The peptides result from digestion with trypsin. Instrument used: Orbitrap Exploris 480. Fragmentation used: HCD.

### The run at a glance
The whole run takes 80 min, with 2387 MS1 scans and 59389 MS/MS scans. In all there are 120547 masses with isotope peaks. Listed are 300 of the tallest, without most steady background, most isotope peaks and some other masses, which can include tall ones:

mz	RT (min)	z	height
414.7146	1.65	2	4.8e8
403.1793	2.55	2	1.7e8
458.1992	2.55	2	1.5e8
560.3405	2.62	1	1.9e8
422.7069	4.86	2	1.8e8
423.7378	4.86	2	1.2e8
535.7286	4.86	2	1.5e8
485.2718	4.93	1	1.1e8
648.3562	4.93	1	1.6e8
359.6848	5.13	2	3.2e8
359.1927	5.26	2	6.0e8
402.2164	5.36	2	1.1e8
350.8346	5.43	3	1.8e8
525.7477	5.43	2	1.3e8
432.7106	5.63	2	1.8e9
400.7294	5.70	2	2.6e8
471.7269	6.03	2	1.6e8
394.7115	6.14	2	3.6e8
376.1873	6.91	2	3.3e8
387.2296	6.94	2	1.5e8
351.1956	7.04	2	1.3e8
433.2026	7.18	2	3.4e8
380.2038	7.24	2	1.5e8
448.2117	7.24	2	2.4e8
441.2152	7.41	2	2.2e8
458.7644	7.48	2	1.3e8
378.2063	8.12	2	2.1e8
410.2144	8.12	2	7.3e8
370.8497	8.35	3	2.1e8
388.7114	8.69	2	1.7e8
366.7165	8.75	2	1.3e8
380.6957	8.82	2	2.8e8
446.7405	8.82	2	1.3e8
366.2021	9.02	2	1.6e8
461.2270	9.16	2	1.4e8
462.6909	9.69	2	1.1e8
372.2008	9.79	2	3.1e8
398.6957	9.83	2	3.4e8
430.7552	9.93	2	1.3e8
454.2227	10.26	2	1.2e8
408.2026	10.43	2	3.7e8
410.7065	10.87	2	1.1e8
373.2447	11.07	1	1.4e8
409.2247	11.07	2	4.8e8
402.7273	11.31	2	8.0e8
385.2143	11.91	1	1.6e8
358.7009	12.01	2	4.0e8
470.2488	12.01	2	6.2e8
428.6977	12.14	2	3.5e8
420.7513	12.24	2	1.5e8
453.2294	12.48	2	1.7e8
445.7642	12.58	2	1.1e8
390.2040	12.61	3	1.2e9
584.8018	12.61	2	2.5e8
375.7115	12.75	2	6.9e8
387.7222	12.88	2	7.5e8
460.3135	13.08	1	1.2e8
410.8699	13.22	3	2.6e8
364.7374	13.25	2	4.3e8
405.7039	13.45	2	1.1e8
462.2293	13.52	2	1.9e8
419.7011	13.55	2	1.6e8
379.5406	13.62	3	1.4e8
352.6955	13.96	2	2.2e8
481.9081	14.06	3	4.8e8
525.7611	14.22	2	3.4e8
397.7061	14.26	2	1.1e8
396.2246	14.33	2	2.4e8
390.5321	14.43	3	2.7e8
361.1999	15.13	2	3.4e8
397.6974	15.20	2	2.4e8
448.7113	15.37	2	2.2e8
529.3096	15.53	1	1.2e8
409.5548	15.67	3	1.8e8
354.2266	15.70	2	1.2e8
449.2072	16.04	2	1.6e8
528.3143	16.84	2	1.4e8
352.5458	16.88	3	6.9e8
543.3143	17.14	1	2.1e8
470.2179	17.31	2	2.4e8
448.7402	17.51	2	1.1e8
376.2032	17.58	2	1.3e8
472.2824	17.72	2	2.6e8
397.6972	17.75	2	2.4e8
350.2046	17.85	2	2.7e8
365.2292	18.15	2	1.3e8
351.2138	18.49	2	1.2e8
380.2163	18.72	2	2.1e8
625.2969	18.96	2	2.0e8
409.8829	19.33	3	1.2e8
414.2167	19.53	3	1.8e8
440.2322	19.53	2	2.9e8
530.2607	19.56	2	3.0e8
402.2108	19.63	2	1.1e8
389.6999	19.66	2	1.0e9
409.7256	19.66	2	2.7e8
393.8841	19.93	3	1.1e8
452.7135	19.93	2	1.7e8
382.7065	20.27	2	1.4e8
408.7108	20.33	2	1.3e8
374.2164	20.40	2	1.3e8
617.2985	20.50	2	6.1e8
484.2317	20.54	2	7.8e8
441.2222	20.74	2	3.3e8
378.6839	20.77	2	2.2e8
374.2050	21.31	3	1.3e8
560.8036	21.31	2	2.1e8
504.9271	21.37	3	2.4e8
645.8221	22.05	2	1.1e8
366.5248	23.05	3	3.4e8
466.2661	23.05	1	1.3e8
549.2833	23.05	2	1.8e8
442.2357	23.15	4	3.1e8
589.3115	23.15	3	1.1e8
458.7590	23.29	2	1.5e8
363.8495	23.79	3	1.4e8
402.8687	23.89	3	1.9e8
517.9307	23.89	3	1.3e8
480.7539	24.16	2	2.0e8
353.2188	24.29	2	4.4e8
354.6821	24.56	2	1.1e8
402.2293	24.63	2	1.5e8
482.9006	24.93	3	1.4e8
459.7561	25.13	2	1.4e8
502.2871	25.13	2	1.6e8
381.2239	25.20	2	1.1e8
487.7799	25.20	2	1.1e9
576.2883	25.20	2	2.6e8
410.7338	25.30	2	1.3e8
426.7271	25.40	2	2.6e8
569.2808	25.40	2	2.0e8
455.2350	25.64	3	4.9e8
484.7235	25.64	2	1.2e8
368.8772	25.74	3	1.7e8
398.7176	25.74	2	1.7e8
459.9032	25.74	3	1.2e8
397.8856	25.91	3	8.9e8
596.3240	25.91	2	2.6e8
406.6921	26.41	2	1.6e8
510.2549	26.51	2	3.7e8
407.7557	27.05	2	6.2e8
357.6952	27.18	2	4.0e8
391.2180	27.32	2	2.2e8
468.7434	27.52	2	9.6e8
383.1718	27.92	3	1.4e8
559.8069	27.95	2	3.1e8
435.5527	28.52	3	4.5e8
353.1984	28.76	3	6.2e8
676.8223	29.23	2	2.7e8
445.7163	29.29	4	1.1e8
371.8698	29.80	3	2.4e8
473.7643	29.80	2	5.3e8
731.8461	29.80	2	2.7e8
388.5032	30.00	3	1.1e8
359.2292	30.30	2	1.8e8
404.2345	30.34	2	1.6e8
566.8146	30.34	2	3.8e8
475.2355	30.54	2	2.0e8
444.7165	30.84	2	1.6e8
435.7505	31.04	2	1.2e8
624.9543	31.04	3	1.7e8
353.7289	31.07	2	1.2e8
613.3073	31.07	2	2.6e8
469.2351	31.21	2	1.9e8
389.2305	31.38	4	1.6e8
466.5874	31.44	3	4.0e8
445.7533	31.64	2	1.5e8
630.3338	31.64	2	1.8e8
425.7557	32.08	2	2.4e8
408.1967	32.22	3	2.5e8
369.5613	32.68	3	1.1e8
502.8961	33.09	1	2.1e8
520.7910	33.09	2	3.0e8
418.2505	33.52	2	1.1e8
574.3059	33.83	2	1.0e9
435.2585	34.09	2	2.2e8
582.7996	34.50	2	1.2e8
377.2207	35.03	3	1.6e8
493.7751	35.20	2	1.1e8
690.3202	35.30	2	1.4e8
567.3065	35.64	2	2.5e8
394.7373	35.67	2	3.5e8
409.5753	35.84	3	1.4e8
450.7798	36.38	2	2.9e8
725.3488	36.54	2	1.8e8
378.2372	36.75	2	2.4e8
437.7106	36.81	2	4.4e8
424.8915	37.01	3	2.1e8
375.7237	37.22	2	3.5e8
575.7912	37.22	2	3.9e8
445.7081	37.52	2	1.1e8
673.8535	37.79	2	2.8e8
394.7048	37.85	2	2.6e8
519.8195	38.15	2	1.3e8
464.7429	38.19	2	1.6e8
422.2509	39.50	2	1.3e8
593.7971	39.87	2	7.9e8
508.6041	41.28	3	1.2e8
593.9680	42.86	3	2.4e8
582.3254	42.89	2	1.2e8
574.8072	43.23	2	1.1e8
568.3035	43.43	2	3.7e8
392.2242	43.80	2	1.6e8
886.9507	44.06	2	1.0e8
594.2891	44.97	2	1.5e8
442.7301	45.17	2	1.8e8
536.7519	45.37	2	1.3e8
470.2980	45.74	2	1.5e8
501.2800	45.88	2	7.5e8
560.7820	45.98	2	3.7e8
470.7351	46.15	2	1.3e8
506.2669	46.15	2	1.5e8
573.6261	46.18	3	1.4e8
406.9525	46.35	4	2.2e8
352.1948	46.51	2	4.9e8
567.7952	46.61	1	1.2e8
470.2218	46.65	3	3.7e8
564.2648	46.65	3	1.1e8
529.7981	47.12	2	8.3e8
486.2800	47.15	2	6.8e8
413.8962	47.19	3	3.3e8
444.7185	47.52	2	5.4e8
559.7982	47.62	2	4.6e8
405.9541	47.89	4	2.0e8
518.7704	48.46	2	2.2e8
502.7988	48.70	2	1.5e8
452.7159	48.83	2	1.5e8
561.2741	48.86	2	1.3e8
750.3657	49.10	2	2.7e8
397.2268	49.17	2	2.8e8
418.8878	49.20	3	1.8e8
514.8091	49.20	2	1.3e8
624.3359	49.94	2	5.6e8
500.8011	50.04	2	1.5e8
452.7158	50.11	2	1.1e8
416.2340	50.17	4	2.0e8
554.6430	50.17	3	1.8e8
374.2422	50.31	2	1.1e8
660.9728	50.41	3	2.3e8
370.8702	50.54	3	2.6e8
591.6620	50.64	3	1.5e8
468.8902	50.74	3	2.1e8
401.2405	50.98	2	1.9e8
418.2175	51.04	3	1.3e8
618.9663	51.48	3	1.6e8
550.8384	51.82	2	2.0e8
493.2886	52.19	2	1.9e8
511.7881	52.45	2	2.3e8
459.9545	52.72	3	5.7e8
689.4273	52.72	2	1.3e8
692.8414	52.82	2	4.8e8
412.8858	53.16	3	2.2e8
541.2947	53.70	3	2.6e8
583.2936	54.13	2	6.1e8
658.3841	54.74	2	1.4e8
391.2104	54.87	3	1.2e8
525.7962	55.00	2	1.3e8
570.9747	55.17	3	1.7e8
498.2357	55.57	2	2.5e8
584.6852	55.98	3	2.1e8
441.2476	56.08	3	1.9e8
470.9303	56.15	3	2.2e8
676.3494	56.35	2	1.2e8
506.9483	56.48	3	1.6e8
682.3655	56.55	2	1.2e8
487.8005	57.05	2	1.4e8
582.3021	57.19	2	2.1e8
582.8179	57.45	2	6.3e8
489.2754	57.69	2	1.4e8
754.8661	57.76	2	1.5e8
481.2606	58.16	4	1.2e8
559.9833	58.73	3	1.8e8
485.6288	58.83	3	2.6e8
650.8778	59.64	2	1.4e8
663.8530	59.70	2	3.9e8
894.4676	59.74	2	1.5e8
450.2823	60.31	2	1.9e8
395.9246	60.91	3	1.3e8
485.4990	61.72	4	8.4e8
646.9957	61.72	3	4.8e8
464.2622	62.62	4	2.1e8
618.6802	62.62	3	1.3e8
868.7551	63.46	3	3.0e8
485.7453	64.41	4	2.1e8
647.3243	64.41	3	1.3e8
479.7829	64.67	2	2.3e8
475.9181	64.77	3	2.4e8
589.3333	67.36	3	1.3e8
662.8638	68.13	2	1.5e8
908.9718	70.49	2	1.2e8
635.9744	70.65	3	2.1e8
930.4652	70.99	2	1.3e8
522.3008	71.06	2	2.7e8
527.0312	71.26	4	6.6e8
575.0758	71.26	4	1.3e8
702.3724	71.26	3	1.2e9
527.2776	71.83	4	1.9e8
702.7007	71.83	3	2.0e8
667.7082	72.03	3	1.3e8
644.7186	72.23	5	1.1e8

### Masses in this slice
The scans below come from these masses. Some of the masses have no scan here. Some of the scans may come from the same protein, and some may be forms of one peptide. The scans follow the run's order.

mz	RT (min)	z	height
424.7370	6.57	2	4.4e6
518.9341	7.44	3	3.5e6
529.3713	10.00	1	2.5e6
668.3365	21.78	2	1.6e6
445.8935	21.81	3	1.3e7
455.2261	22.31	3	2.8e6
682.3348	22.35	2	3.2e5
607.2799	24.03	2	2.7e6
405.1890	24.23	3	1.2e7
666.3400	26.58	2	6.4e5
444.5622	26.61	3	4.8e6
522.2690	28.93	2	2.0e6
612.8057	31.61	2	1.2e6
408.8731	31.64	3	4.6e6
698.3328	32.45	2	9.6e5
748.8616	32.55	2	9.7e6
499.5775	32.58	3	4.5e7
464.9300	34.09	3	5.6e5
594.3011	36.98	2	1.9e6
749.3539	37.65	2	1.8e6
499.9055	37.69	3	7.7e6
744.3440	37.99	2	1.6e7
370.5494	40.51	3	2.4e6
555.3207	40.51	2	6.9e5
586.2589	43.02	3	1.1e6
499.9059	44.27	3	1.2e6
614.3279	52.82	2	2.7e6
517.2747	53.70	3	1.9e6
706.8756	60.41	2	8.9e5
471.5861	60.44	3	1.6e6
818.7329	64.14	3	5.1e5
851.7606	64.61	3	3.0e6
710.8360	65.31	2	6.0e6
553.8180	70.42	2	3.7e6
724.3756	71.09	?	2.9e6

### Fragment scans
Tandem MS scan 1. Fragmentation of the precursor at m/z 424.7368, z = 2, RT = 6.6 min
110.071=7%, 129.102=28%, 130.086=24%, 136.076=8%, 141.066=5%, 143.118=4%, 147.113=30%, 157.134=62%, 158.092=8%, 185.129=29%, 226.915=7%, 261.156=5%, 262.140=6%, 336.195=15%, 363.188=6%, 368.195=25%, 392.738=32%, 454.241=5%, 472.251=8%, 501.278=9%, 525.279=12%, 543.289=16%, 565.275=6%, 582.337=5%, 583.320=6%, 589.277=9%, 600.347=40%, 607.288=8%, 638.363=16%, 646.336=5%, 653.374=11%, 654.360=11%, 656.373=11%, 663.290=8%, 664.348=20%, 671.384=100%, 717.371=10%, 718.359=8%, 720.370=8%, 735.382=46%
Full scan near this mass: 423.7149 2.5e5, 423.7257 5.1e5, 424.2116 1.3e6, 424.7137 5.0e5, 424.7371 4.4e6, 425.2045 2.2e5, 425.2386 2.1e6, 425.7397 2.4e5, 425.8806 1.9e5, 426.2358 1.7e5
Best hit: LAVRM(+15.99)DK
Match confidence: 0.99
Other possibilities: none found
Fragment matches: y1-H2O 129.102, y1-NH3 130.086, y1 147.113, a2 157.134, b2 185.129, y2 262.140, y6-CH4SO++ 336.195, y6++ 368.195, prec-CH4SO++ 392.738, y4-CH4SO 501.278, y4 565.275, y5-CH4SO 600.347, b6-CH4SO 638.363, y5-H2O 646.336, y5 664.348, y6-CH4SO 671.384, y6-H2O 717.371, y6-NH3 718.359, y6 735.382

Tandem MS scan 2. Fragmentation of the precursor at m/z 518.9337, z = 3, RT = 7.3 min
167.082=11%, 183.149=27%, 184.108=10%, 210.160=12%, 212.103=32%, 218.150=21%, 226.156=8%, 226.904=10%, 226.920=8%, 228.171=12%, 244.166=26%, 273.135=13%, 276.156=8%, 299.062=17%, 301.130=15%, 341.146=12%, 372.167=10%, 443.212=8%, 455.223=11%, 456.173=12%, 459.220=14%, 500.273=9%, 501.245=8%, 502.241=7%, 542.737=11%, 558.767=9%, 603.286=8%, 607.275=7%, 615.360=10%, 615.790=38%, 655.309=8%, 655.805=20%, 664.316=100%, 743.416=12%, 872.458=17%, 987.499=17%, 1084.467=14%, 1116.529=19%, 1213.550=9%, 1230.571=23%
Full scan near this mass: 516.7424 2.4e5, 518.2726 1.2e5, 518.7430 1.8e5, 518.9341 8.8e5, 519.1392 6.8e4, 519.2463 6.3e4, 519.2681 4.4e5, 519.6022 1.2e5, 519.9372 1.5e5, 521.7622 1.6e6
Best hit: KVPNEDEQTRNPK
Match confidence: 0.99
Other possibilities: none found
Fragment matches: int. PN-CO 184.108, b2-H2O 210.160, int. PN 212.103, y2-H2O 226.156, b2 228.171, y2 244.166, int. PNE 341.146, y11+++ 443.212, int. PNED 456.173, y9++ 558.767, y10-NH3++ 607.275, y5 615.360, y10++ 615.790, y11-H2O++ 655.309, y11-NH3++ 655.805, y11++ 664.316, y6 743.416, y7 872.458, y9 1116.529, y10-NH3 1213.550, y10 1230.571

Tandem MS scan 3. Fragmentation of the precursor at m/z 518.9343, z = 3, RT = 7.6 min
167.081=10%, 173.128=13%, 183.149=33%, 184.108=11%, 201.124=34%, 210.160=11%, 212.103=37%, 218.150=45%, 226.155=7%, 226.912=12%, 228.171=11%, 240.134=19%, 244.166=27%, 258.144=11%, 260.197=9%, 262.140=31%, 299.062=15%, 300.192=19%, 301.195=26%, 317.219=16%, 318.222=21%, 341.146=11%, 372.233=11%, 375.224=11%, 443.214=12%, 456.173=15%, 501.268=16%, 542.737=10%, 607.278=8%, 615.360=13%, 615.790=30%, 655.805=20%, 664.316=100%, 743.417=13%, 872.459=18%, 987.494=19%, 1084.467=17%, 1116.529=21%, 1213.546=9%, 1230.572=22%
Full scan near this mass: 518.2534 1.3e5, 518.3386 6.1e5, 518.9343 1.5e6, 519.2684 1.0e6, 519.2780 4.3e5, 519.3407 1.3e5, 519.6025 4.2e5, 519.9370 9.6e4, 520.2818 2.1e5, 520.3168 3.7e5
The same precursor as scan 2 and at about the same time. The peaks in common include scan 2's y5, y6, y7, y9, y10, y10++, y11++ and y11+++.
Best hit: KVPNEDEQTRNPK
Match confidence: 0.99
Other possibilities: none found
Fragment matches: int. PN-CO 184.108, b2-H2O 210.160, int. PN 212.103, y2-H2O 226.155, b2 228.171, y2 244.166, int. PNE 341.146, y11+++ 443.214, int. PNED 456.173, y10-NH3++ 607.278, y5 615.360, y10++ 615.790, y11-NH3++ 655.805, y11++ 664.316, y6 743.417, y7 872.459, y8 987.494, y9 1116.529, y10-NH3 1213.546, y10 1230.572

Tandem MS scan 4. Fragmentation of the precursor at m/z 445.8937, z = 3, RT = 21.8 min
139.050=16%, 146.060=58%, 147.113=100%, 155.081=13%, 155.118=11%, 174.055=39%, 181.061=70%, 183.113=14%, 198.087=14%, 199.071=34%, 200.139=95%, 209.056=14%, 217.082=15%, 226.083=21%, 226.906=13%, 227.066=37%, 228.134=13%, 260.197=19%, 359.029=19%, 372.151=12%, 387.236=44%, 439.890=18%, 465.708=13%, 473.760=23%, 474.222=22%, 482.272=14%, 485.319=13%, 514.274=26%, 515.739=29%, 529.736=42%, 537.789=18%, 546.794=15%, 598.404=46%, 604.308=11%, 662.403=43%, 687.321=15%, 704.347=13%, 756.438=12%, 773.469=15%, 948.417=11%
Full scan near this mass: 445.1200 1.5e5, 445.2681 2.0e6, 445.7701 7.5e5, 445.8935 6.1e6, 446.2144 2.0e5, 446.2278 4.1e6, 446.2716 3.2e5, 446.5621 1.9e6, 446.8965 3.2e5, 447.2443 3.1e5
Best hit: QDEW(+3.99)TRQQIK
Match confidence: 0.90
Other possibilities: none found
Fragment matches: y1 147.113, b2-H2O 226.083, b2-NH3 227.066, y2 260.197, y6++ 387.236, prec-H2O+++ 439.890, b7-H2O++ 465.708, y7-NH3++ 473.760, y7++ 482.272, int. TRQQ 514.274, b8-H2O++ 529.736, y8-H2O++ 537.789, y8++ 546.794, y9++ 604.308, y6-NH3 756.438, y6 773.469, b7 948.417

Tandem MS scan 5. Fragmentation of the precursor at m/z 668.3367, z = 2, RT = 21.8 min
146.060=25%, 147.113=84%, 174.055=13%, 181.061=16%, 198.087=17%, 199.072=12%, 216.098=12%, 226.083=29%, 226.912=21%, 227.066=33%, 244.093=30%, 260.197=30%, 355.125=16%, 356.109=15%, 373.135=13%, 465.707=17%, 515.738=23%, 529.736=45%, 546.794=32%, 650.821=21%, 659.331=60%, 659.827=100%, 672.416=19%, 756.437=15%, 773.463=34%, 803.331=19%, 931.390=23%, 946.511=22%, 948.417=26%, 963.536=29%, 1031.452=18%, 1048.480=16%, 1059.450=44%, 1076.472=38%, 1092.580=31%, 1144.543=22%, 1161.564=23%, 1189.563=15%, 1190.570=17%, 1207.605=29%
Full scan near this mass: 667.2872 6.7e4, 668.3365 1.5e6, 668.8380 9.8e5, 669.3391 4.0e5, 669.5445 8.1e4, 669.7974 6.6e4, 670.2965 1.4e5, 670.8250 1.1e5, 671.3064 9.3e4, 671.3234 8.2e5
Same neutral mass as scan 4, in a different charge state and at about the same time. Recurring here: scan 4's b7, y1, y2, y6 and y8++.
Best hit: QDEW(+3.99)TRQQIK
Match confidence: 0.90
Other possibilities: none found
Fragment matches: y1 147.113, a2 216.098, b2-H2O 226.083, b2-NH3 227.066, b2 244.093, y2 260.197, b3-H2O 355.125, b3-NH3 356.109, b3 373.135, b7-H2O++ 465.707, b8-H2O++ 529.736, y8++ 546.794, prec-H2O++ 659.331, prec-NH3++ 659.827, y5 672.416, y6-NH3 756.437, y6 773.463, b6-NH3 803.331, b7-NH3 931.390, y7-NH3 946.511, b7 948.417, y7 963.536, a8 1048.480, b8-NH3 1059.450, b8 1076.472, y8 1092.580, a9 1161.564, b9 1189.563, y9-NH3 1190.570, y9 1207.605

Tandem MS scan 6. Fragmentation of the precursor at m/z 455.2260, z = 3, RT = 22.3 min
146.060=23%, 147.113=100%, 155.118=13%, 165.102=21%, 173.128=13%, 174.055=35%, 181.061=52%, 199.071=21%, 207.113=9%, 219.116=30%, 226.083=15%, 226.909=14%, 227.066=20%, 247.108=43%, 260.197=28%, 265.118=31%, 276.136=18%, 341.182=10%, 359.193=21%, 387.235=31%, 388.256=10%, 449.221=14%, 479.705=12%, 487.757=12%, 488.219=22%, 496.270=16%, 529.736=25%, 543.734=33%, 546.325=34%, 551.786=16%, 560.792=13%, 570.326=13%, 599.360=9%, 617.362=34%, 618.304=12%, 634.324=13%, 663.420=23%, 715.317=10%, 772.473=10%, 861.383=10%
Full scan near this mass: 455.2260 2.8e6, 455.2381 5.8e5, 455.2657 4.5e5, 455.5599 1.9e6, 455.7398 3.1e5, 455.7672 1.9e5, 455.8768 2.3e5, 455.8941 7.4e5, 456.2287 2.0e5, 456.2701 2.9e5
Compared with scan 4, this peptide measures about 28.00 Da heavier. Recurring here: scan 4's y1, y2 and y6++. Shifted by that mass, divided by the ion's charge: scan 4's y7++ to 496.270, y8++ to 560.792, y9++ to 618.304.
Best hit: QDEW(+31.99)TRQQIK
Match confidence: 0.90
Other possibilities: none found
Fragment matches: y1 147.113, b2-H2O 226.083, b2-NH3 227.066, y2 260.197, y6++ 387.235, y3 388.256, prec-H2O+++ 449.221, b7-H2O++ 479.705, y7-NH3++ 487.757, y7++ 496.270, b8-H2O++ 543.734, y8-H2O++ 551.786, y8++ 560.792, y9++ 618.304

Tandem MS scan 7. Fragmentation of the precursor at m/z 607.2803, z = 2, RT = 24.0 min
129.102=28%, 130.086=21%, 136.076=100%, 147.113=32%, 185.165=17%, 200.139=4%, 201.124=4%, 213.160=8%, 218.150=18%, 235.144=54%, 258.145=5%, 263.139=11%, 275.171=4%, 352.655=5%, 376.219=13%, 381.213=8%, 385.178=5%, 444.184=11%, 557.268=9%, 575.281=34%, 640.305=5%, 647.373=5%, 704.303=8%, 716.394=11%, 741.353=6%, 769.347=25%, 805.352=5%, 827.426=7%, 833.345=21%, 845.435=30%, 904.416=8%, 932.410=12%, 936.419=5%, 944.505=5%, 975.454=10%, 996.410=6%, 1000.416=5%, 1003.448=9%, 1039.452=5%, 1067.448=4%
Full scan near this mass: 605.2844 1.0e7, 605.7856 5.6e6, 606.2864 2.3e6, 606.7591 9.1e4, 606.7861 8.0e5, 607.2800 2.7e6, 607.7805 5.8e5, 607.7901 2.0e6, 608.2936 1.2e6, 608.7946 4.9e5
Best hit: GRN(+0.98)DLM(+15.99)EYAK
Match confidence: 0.95
Other possibilities: none found
Fragment matches: y1-H2O 129.102, y1-NH3 130.086, imm. Y 136.076, y1 147.113, y2-H2O 200.139, y2-NH3 201.124, y2 218.150, b6++ 352.655, y3 381.213, b4 444.184, b5 557.268, prec-CH4SO++ 575.281, b6-CH4SO 640.305, b6 704.303, b7-CH4SO 769.347, a7 805.352, b7 833.345, b8-CH4SO 932.410, b8 996.410, b9-CH4SO 1003.448, a9 1039.452, b9 1067.448

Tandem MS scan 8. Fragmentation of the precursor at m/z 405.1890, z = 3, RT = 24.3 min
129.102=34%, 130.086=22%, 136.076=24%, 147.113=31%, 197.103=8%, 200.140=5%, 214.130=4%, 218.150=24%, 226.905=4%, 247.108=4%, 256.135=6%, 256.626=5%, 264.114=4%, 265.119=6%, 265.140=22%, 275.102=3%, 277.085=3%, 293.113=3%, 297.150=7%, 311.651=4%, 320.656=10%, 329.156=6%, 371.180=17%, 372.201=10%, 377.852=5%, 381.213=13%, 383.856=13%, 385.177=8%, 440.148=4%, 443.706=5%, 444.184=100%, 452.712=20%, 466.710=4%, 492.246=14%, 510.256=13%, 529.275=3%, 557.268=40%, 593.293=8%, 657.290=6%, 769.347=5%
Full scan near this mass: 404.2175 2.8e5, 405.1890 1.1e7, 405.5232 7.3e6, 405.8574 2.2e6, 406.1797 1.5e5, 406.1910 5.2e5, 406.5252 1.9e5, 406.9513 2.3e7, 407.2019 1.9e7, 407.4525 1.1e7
Same neutral mass as scan 7, in a different charge state and at about the same time. Shared peaks include scan 7's b4, b5, y1, y2 and y3.
Best hit: GRN(+0.98)DLM(+15.99)EYAK
Match confidence: 0.99
Other possibilities: none found
Fragment matches: y1-H2O 129.102, y1-NH3 130.086, imm. Y 136.076, y1 147.113, b2-NH3 197.103, y2-H2O 200.140, b2 214.130, y2 218.150, int. EY-CO 265.119, int. EY-H2O 275.102, int. M(+15.99)E 277.085, int. EY 293.113, b3 329.156, y3 381.213, prec-CH4SO+++ 383.856, int. M(+15.99)EY 440.148, b4 444.184, y4-H2O 492.246, y4 510.256, a5 529.275, b5 557.268, y5-CH4SO 593.293, y5 657.290, b7-CH4SO 769.347

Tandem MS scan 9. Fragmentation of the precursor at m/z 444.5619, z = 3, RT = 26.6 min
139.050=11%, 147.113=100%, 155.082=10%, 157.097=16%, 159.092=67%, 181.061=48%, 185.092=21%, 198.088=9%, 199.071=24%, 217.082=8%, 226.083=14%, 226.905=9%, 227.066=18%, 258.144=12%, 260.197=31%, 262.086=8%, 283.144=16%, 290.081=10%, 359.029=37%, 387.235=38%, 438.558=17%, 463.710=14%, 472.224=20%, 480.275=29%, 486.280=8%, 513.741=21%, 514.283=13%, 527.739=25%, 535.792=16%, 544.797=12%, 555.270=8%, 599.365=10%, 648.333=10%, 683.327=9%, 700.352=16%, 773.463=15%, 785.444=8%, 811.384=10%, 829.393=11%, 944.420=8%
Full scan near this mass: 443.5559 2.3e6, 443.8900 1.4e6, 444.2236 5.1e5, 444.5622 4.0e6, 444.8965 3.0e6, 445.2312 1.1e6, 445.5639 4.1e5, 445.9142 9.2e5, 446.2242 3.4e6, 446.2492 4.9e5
Against scan 5, the neutral mass is about 3.99 Da lighter. Shared peaks include that scan's y1, y2 and y6. Shifted by that mass, divided by the ion's charge: that scan's b7 to 944.420, y8++ to 544.797.
Best hit: QDEWTRQQIK
Match confidence: 0.99
Other possibilities: none found
Fragment matches: y1 147.113, imm. W 159.092, b2-H2O 226.083, b2-NH3 227.066, y2 260.197, y6++ 387.235, prec-H2O+++ 438.558, b7-H2O++ 463.710, y7++ 480.275, b8-H2O++ 527.739, y8-H2O++ 535.792, y8++ 544.797, y6 773.463, b7 944.420

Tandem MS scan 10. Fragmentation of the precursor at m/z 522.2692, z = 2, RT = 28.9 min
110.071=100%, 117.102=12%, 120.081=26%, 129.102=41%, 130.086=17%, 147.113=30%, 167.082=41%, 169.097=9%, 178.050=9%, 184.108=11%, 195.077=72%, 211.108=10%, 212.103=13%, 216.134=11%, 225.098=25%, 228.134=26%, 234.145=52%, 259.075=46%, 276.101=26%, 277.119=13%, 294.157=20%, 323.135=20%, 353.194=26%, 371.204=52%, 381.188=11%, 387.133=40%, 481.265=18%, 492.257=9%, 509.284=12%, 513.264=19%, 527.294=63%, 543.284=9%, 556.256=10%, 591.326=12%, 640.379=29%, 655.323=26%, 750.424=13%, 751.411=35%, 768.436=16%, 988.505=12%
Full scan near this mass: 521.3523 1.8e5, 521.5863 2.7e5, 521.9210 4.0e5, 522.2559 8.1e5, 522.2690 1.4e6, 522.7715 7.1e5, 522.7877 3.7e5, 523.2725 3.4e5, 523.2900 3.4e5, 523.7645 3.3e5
Best hit: QM(+15.99)QLGVHSK
Match confidence: 0.99
Other possibilities: none found
Fragment matches: imm. H 110.071, y1-H2O 129.102, y1-NH3 130.086, y1 147.113, b2-CH4SO 212.103, y2-H2O 216.134, int. HS 225.098, y2 234.145, b2-NH3 259.075, b2 276.101, int. GVH 294.157, y3-H2O 353.194, y3 371.204, int. GVHS 381.188, b3-NH3 387.133, y5-H2O 509.284, prec-H2O++ 513.264, y5 527.294, b5-H2O 556.256, y6 640.379, b6-H2O 655.323, y7-H2O 750.424, y7-NH3 751.411, y7 768.436

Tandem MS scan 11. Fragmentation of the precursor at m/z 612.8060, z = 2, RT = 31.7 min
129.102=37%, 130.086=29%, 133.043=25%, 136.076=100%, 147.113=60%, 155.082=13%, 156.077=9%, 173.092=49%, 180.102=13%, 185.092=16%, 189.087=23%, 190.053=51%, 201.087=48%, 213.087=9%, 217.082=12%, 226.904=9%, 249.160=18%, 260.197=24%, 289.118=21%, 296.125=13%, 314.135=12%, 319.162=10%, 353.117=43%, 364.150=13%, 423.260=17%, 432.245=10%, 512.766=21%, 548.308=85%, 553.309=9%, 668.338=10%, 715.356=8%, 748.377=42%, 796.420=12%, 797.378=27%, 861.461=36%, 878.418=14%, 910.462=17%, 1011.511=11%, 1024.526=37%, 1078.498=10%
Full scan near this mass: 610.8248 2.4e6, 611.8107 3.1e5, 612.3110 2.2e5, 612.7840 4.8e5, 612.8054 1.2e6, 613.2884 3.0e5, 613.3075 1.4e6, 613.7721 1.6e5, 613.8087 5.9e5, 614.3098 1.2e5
Best hit: AEYLC(+57.02)RIGDK
Match confidence: 0.99
Other possibilities: none found
Fragment matches: y1-H2O 129.102, y1-NH3 130.086, imm. C(cam) 133.043, imm. Y 136.076, y1 147.113, a2 173.092, b2 201.087, y3 319.162, b3 364.150, y4 432.245, y8++ 512.766, y6 748.377, y7 861.461, y8 1024.526, b9 1078.498

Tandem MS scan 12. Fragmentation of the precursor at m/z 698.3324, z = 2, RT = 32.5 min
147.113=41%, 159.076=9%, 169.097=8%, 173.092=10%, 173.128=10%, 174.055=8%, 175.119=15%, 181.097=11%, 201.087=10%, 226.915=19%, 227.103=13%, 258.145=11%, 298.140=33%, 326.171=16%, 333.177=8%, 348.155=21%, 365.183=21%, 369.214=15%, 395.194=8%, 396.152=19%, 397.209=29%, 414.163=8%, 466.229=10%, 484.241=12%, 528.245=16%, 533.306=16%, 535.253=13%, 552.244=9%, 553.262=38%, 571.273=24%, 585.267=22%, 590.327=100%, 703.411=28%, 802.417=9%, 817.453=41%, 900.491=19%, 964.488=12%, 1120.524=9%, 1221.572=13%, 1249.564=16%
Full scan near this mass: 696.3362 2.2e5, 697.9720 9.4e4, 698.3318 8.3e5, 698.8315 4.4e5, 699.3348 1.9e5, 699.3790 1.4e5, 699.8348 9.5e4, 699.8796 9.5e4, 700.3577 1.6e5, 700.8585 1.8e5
Best hit: AENFRALC(+57.02)TGEK
Match confidence: 0.65
Other possibilities: none found
Fragment matches: y1 147.113, a2 173.092, b2 201.087, y2-H2O 258.145, y3 333.177, b7 802.417, b10 1120.524, a11 1221.572, b11 1249.564

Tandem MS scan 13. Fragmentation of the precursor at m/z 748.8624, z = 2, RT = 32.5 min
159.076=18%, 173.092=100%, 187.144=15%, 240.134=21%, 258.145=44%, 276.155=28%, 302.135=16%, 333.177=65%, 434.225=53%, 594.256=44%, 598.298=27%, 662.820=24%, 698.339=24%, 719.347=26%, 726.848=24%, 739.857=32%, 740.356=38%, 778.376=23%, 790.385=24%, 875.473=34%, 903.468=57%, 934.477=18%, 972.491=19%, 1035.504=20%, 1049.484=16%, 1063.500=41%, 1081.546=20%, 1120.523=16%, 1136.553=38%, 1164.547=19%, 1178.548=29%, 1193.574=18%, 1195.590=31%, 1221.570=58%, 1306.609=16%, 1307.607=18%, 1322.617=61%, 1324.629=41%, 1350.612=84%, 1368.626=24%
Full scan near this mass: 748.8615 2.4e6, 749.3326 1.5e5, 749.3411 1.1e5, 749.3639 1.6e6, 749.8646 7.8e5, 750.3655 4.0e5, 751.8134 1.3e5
Best hit: TAENFRALC(+57.02)TGEK
Match confidence: 0.99
Other possibilities: none found
Fragment matches: int. TG 159.076, b2 173.092, y2-H2O 258.145, y2 276.155, b3 302.135, y3 333.177, y4 434.225, y5 594.256, y10++ 598.298, y11++ 662.820, y12++ 698.339, b6 719.347, prec-H2O++ 739.857, prec-NH3++ 740.356, y7 778.376, b7 790.385, a8 875.473, b8 903.468, y8 934.477, a9 1035.504, b9 1063.500, y9 1081.546, a10 1136.553, b10 1164.547, a11 1193.574, y10 1195.590, b11 1221.570, y11-NH3 1307.607, a12 1322.617, y11 1324.629, b12 1350.612

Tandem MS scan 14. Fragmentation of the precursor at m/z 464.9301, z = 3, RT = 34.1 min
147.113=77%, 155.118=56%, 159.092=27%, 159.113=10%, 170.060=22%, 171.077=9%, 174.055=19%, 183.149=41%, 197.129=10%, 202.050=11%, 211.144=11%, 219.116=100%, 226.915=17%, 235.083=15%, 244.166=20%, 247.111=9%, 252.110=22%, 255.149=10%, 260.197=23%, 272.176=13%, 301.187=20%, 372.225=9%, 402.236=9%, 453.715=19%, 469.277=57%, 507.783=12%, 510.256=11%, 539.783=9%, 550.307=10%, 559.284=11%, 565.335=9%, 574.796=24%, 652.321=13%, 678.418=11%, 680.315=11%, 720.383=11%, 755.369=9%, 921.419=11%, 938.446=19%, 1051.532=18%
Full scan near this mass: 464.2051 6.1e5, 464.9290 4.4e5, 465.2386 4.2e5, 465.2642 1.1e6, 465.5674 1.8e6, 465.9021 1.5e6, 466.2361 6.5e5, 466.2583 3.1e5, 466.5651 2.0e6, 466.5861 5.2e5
Best hit: WIQSHRDLPIK
Match confidence: 0.40
Other possibilities: none found
Fragment matches: y1 147.113, imm. W 159.092, y2 260.197, a2 272.176, b7-NH3++ 453.715, b8-NH3++ 510.256, b5 652.321

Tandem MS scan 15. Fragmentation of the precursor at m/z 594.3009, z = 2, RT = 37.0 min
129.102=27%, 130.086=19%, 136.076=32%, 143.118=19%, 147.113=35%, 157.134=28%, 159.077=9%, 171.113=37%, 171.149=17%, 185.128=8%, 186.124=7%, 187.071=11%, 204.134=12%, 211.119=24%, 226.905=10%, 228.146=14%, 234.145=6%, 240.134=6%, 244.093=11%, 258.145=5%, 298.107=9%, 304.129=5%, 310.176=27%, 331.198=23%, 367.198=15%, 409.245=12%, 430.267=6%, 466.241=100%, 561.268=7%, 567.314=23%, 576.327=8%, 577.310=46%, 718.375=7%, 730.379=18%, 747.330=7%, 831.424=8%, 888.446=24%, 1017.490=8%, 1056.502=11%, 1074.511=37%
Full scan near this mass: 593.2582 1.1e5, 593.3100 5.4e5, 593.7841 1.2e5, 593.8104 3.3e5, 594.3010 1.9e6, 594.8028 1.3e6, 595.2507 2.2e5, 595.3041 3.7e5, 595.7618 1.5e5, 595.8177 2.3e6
Best hit: LGEGSYATVYK
Match confidence: 0.98
Other possibilities: none found
Fragment matches: y1-H2O 129.102, y1-NH3 130.086, imm. Y 136.076, a2 143.118, y1 147.113, b2 171.113, int. GEG 244.093, y2 310.176, y3 409.245, y7 831.424, y8 888.446, y9 1017.490, y10-H2O 1056.502, y10 1074.511

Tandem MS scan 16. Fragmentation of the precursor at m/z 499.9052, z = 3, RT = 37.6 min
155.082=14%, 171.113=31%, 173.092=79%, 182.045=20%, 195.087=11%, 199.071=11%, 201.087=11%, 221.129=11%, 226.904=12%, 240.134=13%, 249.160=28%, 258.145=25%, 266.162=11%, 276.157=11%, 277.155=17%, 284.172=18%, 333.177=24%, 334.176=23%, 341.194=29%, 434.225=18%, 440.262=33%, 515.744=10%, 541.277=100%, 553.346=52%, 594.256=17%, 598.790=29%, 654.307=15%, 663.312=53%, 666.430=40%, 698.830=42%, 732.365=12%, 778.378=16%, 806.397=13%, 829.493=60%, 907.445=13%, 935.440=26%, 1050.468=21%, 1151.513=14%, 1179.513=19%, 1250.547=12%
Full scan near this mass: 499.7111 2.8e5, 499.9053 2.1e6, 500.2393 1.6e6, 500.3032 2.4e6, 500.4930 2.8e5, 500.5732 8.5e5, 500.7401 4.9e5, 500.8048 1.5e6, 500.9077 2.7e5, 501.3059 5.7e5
Relative to scan 13, this peptide measures about 0.98 Da heavier. Recurring here: scan 13's b2, y2, y3, y4, y5 and y7. Shifted by that mass, divided by the ion's charge: scan 13's y10++ to 598.790, y11++ to 663.312, y12++ to 698.830.
Best hit: TAEN(+0.98)FRALC(+57.02)TGEK
Match confidence: 0.99
Other possibilities: none found
Fragment matches: b2-H2O 155.082, b2 173.092, int. AE 201.087, y2-H2O 258.145, y2 276.157, y3 333.177, y4 434.225, y9++ 541.277, y5 594.256, y10++ 598.790, y11-H2O++ 654.307, y11++ 663.312, y12++ 698.830, y7 778.378

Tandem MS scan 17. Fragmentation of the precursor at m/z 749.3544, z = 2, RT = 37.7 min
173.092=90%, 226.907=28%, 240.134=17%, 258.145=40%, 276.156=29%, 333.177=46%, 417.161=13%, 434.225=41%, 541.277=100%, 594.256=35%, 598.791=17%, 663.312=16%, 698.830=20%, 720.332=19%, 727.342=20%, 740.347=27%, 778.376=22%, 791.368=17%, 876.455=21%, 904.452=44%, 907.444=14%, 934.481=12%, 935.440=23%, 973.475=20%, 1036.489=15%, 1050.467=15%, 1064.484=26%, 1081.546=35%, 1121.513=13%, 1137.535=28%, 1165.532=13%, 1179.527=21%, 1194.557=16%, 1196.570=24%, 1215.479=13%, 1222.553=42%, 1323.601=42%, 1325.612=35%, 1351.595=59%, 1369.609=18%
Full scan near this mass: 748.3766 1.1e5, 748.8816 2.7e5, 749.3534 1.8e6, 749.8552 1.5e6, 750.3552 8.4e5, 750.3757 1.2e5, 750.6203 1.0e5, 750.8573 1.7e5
The same neutral mass as scan 16, in a different charge state and at about the same time. Shared peaks include scan 16's y3, y4, y5, y7, y9++, y10++, y11++ and y12++.
Best hit: TAEN(+0.98)FRALC(+57.02)TGEK
Match confidence: 0.99
Other possibilities: none found
Fragment matches: b2 173.092, y2-H2O 258.145, y2 276.156, y3 333.177, b4 417.161, y4 434.225, y9++ 541.277, y5 594.256, y10++ 598.791, y11++ 663.312, y12++ 698.830, b6 720.332, prec-H2O++ 740.347, y7 778.376, b7 791.368, a8 876.455, b8 904.452, y8 934.481, a9 1036.489, b9 1064.484, y9 1081.546, a10 1137.535, b10 1165.532, a11 1194.557, y10 1196.570, b11 1222.553, a12 1323.601, y11 1325.612, b12 1351.595

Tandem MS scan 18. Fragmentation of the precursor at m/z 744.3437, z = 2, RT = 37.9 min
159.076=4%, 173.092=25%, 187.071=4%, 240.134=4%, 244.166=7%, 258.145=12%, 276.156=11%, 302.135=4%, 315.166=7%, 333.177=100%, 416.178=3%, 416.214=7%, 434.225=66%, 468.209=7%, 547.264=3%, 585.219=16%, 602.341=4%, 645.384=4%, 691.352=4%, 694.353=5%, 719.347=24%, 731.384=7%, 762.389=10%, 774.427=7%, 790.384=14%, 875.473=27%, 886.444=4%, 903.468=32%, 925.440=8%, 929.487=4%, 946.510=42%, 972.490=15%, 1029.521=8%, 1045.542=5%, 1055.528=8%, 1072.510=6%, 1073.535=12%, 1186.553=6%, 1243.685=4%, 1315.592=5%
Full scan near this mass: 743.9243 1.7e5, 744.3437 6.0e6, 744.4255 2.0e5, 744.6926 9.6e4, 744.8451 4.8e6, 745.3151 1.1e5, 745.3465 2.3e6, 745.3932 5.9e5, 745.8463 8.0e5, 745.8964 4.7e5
Compared with scan 13, the neutral mass is about 9.04 Da lighter. The peaks in common include that scan's b2, b3, b6, b7, b8, y2, y3 and y4. Shifted by that mass: that scan's y5 to 585.219, y8 to 925.440, y9 to 1072.510, y10 to 1186.553, y11 to 1315.592.
Best hit: TAENFRALC(+47.98)TGEK
Match confidence: 0.90
Other possibilities: none found
Fragment matches: int. TG 159.076, b2 173.092, int. GE 187.071, y2-H2O 258.145, y2 276.156, b3 302.135, y3-H2O 315.166, y3 333.177, b4 416.178, y4-H2O 416.214, y4 434.225, int. ENFR 547.264, y5 585.219, a6 691.352, b6 719.347, a7 762.389, b7 790.384, a8 875.473, b8-NH3 886.444, b8 903.468, y8 925.440, y9 1072.510, y10 1186.553, y11 1315.592

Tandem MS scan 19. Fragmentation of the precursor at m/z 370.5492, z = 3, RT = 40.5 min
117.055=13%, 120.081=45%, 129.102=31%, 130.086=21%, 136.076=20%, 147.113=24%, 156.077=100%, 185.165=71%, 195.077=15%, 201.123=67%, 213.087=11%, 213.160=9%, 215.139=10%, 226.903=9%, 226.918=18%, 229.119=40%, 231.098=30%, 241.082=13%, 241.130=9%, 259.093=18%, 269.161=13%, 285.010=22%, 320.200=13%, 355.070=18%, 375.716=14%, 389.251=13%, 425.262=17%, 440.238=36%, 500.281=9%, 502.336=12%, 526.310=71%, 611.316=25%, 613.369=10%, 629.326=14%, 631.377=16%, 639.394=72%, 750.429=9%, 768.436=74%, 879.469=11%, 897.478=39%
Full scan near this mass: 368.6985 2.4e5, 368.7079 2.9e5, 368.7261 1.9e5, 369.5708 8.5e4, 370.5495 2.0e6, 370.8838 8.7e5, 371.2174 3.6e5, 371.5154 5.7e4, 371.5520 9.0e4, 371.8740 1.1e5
Best hit: IVEELTRIH
Match confidence: 0.98
Other possibilities: none found
Fragment matches: y1 156.077, a2 185.165, int. VE-CO 201.123, b2 213.160, int. LT 215.139, int. VE 229.119, int. EE-CO 231.098, int. EE-H2O 241.082, int. EE 259.093, y2 269.161, y5++ 320.200, y6-H2O++ 375.716, y3 425.262, y7-H2O++ 440.238, int. ELTR 500.281, y4 526.310, y5 639.394, y6-H2O 750.429, y6 768.436, y7-H2O 879.469, y7 897.478

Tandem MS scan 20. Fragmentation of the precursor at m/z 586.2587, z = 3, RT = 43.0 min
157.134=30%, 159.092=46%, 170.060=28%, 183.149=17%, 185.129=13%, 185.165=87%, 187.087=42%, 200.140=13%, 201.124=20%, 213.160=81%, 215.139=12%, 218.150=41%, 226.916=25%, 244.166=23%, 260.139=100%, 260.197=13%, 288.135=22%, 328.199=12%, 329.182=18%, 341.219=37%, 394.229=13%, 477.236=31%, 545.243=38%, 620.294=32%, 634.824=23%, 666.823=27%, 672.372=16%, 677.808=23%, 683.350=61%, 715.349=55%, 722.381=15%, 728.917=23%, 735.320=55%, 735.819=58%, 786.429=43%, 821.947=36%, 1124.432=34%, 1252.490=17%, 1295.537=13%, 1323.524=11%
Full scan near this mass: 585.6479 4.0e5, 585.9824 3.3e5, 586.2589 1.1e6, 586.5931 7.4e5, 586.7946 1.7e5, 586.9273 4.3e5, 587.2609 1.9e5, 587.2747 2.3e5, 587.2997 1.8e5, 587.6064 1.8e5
Best hit: TWDDAERFC(+57.02)TEQAK
Match confidence: 0.90
Other possibilities: none found
Fragment matches: imm. W 159.092, y2-H2O 200.140, y2-NH3 201.124, y2 218.150, a2 260.139, b2 288.135, y3-H2O 328.199, y3-NH3 329.182, y10++ 620.294, y11++ 677.808, y12++ 735.320, y12++ isotope 735.819

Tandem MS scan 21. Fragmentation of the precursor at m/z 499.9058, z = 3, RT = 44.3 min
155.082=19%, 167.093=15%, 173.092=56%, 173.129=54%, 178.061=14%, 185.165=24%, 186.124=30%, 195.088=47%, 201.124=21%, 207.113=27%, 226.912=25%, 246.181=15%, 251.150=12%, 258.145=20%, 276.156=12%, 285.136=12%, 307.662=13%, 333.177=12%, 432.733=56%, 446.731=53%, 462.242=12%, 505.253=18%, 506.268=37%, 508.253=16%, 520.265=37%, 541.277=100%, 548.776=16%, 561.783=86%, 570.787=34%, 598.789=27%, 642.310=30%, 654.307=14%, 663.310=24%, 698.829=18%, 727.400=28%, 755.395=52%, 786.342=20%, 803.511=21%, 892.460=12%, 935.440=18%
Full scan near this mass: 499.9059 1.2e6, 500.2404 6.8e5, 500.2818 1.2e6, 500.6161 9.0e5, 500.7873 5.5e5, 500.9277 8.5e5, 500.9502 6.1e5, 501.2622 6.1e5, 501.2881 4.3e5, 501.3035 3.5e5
Same neutral mass as scan 17, at another charge, but 7 min later. Recurring here: scan 17's b2, y2, y3, y9++, y10++, y11++ and y12++.
Best hit: TAEN(+0.98)FRALC(+57.02)TGEK
Match confidence: 0.99
Other possibilities: none found
Fragment matches: b2-H2O 155.082, y3++ 167.093, b2 173.092, y2-H2O 258.145, y2 276.156, y3 333.177, y9++ 541.277, y10++ 598.789, y11-H2O++ 654.307, y11++ 663.310, y12++ 698.829

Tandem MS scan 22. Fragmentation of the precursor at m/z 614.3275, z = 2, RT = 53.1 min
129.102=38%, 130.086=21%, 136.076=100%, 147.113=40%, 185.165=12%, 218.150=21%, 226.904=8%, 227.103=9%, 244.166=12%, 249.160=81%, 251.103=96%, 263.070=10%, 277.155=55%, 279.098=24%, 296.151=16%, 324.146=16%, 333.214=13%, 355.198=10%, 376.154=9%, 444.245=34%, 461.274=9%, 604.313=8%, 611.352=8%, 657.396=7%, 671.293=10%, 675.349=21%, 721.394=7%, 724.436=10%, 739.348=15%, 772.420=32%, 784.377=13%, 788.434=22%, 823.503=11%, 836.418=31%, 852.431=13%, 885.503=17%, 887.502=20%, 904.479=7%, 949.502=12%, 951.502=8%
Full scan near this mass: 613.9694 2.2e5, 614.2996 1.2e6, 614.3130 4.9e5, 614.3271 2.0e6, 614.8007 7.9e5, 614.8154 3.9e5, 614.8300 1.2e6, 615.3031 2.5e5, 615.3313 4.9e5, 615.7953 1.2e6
Best hit: YLVLANM(+31.99)LMK
Match confidence: 0.25
Other possibilities: YLVLANMLM(+31.99)K 0.10
Fragment matches for the leading candidate: y1-H2O 129.102, y1-NH3 130.086, imm. Y 136.076, y1 147.113, a2 249.160, b2 277.155, y6 739.348, y7 852.431, y8 951.502

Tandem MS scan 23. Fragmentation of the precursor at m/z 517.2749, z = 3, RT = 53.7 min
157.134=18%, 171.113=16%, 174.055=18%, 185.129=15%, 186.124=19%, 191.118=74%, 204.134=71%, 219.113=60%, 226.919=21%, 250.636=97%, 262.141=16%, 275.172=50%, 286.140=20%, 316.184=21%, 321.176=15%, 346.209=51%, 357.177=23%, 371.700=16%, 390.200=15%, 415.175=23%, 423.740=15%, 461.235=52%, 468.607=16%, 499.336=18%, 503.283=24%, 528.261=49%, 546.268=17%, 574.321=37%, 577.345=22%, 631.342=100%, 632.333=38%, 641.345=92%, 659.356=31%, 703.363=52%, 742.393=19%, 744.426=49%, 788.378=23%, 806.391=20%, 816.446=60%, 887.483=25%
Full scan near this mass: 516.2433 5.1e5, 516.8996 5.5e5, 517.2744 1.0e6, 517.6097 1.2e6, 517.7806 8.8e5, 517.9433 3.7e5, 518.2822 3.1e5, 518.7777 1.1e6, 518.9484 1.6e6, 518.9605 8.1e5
Best hit: EM(+15.99)RILM(+15.99)LGLDAAGK
Match confidence: 0.99
Other possibilities: none found
Fragment matches: int. LG 171.113, y2-H2O 186.124, y2 204.134, y3 275.172, int. GLD 286.140, b5-H2O++ 321.176, y4 346.209, int. GLDA 357.177, b3-H2O 415.175, y5 461.235, b4-H2O 528.261, b4 546.268, y6 574.321, y7 631.342, b5-H2O 641.345, b5 659.356, b6-CH4SO 742.393, y8 744.426, b6-H2O 788.378, b6 806.391

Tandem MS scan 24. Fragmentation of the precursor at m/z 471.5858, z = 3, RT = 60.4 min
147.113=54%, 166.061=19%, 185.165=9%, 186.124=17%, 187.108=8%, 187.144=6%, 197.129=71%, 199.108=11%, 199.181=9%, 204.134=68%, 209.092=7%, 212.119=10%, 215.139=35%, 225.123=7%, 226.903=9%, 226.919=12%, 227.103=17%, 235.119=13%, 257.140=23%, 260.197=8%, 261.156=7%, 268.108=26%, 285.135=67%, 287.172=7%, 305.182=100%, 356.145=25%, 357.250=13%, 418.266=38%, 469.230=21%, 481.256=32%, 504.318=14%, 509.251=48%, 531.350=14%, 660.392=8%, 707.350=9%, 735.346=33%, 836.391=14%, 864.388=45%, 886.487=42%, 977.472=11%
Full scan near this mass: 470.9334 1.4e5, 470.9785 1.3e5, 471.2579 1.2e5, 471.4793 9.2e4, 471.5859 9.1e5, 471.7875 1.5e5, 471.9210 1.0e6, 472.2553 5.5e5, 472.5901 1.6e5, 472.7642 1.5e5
Best hit: Q(+0.98)LFHPEQ(+0.98)LITGK
Match confidence: 0.85
Other possibilities: Q(+0.98)IFHPEQ(+0.98)LITGK 0.10
Fragment matches for the leading candidate: y1 147.113, y2-H2O 186.124, y2-NH3 187.108, int. PE-CO 199.108, y2 204.134, int. PE-H2O 209.092, a2 215.139, b2-H2O 225.123, int. PE 227.103, int. HP 235.119, int. FH-CO 257.140, int. FH 285.135, y3-H2O 287.172, y3 305.182, int. PEQ(+0.98) 356.145, y4 418.266, int. PEQ(+0.98)L 469.230, b4-H2O 509.251, y5 531.350, y6 660.392, b6-H2O 735.346, b7-H2O 864.388, y8 886.487, b8-H2O 977.472

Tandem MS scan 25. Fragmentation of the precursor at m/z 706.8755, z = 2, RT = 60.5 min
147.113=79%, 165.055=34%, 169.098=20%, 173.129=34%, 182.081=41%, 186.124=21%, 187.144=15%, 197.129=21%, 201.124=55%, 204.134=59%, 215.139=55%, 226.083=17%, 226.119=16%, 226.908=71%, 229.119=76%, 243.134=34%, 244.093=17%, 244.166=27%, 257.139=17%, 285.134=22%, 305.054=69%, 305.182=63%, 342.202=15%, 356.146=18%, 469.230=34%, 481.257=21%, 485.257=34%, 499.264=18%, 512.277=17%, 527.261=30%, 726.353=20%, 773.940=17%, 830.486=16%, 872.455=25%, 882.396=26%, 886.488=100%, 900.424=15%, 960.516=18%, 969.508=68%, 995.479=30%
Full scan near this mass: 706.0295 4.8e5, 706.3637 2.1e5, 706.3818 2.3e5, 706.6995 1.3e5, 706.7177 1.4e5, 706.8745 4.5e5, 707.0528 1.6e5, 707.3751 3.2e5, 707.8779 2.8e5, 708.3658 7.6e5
Same neutral mass as scan 24, at another charge and at about the same time. Recurring here: scan 24's y1, y2, y3 and y8.
Best hit: Q(+0.98)LFHPEQ(+0.98)LITGK
Match confidence: 0.85
Other possibilities: Q(+0.98)IFHPEQ(+0.98)LITGK 0.10
Fragment matches for the leading candidate: y1 147.113, y2-H2O 186.124, y2 204.134, a2 215.139, b2 243.134, y3 305.182, int. PEQ(+0.98) 356.146, int. PEQ(+0.98)L 469.230, int. EQ(+0.98)LI 485.257, a4 499.264, y9++ 512.277, b4 527.261, b7 882.396, y8 886.488, b8 995.479

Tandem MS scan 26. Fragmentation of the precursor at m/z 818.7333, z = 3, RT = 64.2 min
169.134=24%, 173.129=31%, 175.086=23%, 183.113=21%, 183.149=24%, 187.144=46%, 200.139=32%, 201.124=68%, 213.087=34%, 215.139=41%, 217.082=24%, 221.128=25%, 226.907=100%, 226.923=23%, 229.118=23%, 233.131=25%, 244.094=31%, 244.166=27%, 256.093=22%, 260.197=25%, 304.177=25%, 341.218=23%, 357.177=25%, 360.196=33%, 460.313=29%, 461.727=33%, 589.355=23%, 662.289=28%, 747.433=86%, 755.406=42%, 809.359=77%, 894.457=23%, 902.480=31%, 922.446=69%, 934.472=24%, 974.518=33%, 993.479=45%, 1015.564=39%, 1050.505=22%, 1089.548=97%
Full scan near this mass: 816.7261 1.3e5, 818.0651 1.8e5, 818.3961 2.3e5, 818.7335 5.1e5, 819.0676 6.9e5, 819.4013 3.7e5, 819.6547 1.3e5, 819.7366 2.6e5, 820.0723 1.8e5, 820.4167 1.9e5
Best hit: unidentified

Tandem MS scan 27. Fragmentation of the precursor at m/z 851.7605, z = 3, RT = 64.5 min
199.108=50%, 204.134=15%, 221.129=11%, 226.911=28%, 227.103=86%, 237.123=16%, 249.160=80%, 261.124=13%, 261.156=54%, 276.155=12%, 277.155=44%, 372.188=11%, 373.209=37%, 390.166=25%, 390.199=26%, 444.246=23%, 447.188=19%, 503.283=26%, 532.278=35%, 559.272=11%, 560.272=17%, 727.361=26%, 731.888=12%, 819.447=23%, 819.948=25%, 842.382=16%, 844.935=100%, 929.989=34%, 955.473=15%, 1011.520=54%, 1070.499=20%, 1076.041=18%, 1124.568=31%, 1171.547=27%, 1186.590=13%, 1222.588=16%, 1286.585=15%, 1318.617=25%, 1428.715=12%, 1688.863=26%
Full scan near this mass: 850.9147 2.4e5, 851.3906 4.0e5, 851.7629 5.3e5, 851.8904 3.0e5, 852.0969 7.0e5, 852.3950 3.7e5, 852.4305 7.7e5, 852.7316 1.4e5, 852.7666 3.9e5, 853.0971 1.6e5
Best hit: AAYPEYGLPETSRTLC(+57.02)AGILEGGK
Match confidence: 0.90
Other possibilities: none found
Fragment matches: y2 204.134, y3 261.156, y4-H2O 372.188, int. YPE 390.166, y4 390.199, int. PEYG 447.188, y5 503.283, int. PEYGL 560.272, y14++ 731.888, y16++ 844.935, y18++ 929.989, y19++ 1011.520, y20++ 1076.041, y21++ 1124.568, y16 1688.863

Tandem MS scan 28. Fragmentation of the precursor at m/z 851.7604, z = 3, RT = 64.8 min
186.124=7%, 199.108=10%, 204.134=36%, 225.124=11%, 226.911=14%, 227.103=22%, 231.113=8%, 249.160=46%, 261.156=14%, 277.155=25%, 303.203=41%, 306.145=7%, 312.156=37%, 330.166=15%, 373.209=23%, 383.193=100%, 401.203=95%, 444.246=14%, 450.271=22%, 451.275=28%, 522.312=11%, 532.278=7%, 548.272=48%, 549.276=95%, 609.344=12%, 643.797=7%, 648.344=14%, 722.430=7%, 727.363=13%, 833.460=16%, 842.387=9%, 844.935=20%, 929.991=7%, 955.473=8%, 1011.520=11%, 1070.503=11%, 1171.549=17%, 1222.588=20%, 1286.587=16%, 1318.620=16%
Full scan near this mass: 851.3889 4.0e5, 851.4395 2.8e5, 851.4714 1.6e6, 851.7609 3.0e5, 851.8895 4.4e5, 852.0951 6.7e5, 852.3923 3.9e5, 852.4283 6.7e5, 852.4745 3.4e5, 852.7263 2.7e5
Same precursor as scan 27 and at about the same time. Recurring here: that scan's y2, y3, y16++, y18++ and y19++.
Best hit: AAYPEYGLPETSRTLC(+57.02)AGILEGGK
Match confidence: 0.90
Other possibilities: none found
Fragment matches: y2-H2O 186.124, y2 204.134, y3 261.156, b3 306.145, y16++ 844.935, y18++ 929.991, y19++ 1011.520

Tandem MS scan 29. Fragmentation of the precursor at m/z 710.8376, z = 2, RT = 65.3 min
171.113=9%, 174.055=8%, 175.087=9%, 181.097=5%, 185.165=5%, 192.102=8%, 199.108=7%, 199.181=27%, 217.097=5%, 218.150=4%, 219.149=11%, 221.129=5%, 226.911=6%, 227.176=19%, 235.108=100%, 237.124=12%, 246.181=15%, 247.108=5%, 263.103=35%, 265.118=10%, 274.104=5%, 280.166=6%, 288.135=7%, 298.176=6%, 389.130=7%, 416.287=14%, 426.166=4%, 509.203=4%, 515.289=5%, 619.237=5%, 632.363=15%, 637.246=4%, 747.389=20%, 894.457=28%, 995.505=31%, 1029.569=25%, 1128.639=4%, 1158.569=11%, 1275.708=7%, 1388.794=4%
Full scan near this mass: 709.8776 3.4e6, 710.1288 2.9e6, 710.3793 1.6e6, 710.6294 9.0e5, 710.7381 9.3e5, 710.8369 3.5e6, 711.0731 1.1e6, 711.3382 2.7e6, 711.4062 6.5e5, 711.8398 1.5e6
Best hit: DFYTFDSEGIVK
Match confidence: 0.99
Other possibilities: none found
Fragment matches: int. GI 171.113, a2 235.108, int. YT-CO 237.124, y2 246.181, int. YT-H2O 247.108, b2 263.103, int. YT 265.118, int. SEG 274.104, int. DSEG 389.130, y4 416.287, b3 426.166, b4-H2O 509.203, y6 632.363, y7 747.389, y8 894.457, y9 995.505, y10 1158.569

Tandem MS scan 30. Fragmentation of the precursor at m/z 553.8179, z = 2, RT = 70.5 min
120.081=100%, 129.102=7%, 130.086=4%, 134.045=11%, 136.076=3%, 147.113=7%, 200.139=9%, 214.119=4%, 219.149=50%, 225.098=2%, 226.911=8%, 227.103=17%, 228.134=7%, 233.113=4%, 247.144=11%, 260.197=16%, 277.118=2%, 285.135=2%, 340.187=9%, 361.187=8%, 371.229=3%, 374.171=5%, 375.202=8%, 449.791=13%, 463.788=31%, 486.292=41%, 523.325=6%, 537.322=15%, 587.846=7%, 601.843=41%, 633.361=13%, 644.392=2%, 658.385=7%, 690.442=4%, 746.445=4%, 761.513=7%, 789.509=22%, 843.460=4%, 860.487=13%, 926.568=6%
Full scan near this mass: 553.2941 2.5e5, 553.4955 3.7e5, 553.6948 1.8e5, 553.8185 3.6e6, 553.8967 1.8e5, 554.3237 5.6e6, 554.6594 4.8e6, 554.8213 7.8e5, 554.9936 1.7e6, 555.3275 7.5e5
Best hit: FVNLFPEIK
Match confidence: 0.99
Other possibilities: none found
Fragment matches: imm. F 120.081, y1-H2O 129.102, y1-NH3 130.086, y1 147.113, int. NL-CO 200.139, int. VN 214.119, a2 219.149, int. PE 227.103, int. NL 228.134, b2 247.144, y2 260.197, int. PEI 340.187, b3 361.187, y3-H2O 371.229, int. FPE 374.171, int. NLF 375.202, y4 486.292, y5 633.361, y6 746.445, y7-NH3 843.460, y7 860.487

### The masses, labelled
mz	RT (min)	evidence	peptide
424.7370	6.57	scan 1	LAVRM(+15.99)DK
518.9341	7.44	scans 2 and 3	KVPNEDEQTRNPK
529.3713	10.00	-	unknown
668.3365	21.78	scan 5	QDEW(+3.99)TRQQIK
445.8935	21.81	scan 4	QDEW(+3.99)TRQQIK
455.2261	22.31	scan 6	QDEW(+31.99)TRQQIK
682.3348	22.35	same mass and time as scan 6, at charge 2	QDEW(+31.99)TRQQIK
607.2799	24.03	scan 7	GRN(+0.98)DLM(+15.99)EYAK
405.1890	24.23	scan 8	GRN(+0.98)DLM(+15.99)EYAK
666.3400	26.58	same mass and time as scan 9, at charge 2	QDEWTRQQIK
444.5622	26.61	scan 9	QDEWTRQQIK
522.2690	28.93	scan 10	QM(+15.99)QLGVHSK
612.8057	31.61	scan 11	AEYLC(+57.02)RIGDK
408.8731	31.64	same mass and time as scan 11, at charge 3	AEYLC(+57.02)RIGDK
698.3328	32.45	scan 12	AENFRALC(+57.02)TGEK (uncertain)
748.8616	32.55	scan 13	TAENFRALC(+57.02)TGEK
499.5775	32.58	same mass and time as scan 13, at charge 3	TAENFRALC(+57.02)TGEK
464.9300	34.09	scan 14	WIQSHRDLPIK (only a guess)
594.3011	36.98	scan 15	LGEGSYATVYK
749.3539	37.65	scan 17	TAEN(+0.98)FRALC(+57.02)TGEK
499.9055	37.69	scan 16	TAEN(+0.98)FRALC(+57.02)TGEK
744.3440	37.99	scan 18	TAENFRALC(+47.98)TGEK
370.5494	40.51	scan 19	IVEELTRIH
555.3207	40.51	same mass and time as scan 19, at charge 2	IVEELTRIH
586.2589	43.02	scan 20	TWDDAERFC(+57.02)TEQAK
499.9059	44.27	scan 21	TAEN(+0.98)FRALC(+57.02)TGEK
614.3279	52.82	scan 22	YLVLANM(+31.99)LMK (only a guess)
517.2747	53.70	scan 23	EM(+15.99)RILM(+15.99)LGLDAAGK
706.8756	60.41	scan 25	Q(+0.98)LFHPEQ(+0.98)LITGK
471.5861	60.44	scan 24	Q(+0.98)LFHPEQ(+0.98)LITGK
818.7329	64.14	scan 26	unknown
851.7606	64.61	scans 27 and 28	AAYPEYGLPETSRTLC(+57.02)AGILEGGK
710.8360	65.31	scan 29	DFYTFDSEGIVK
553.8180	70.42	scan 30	FVNLFPEIK
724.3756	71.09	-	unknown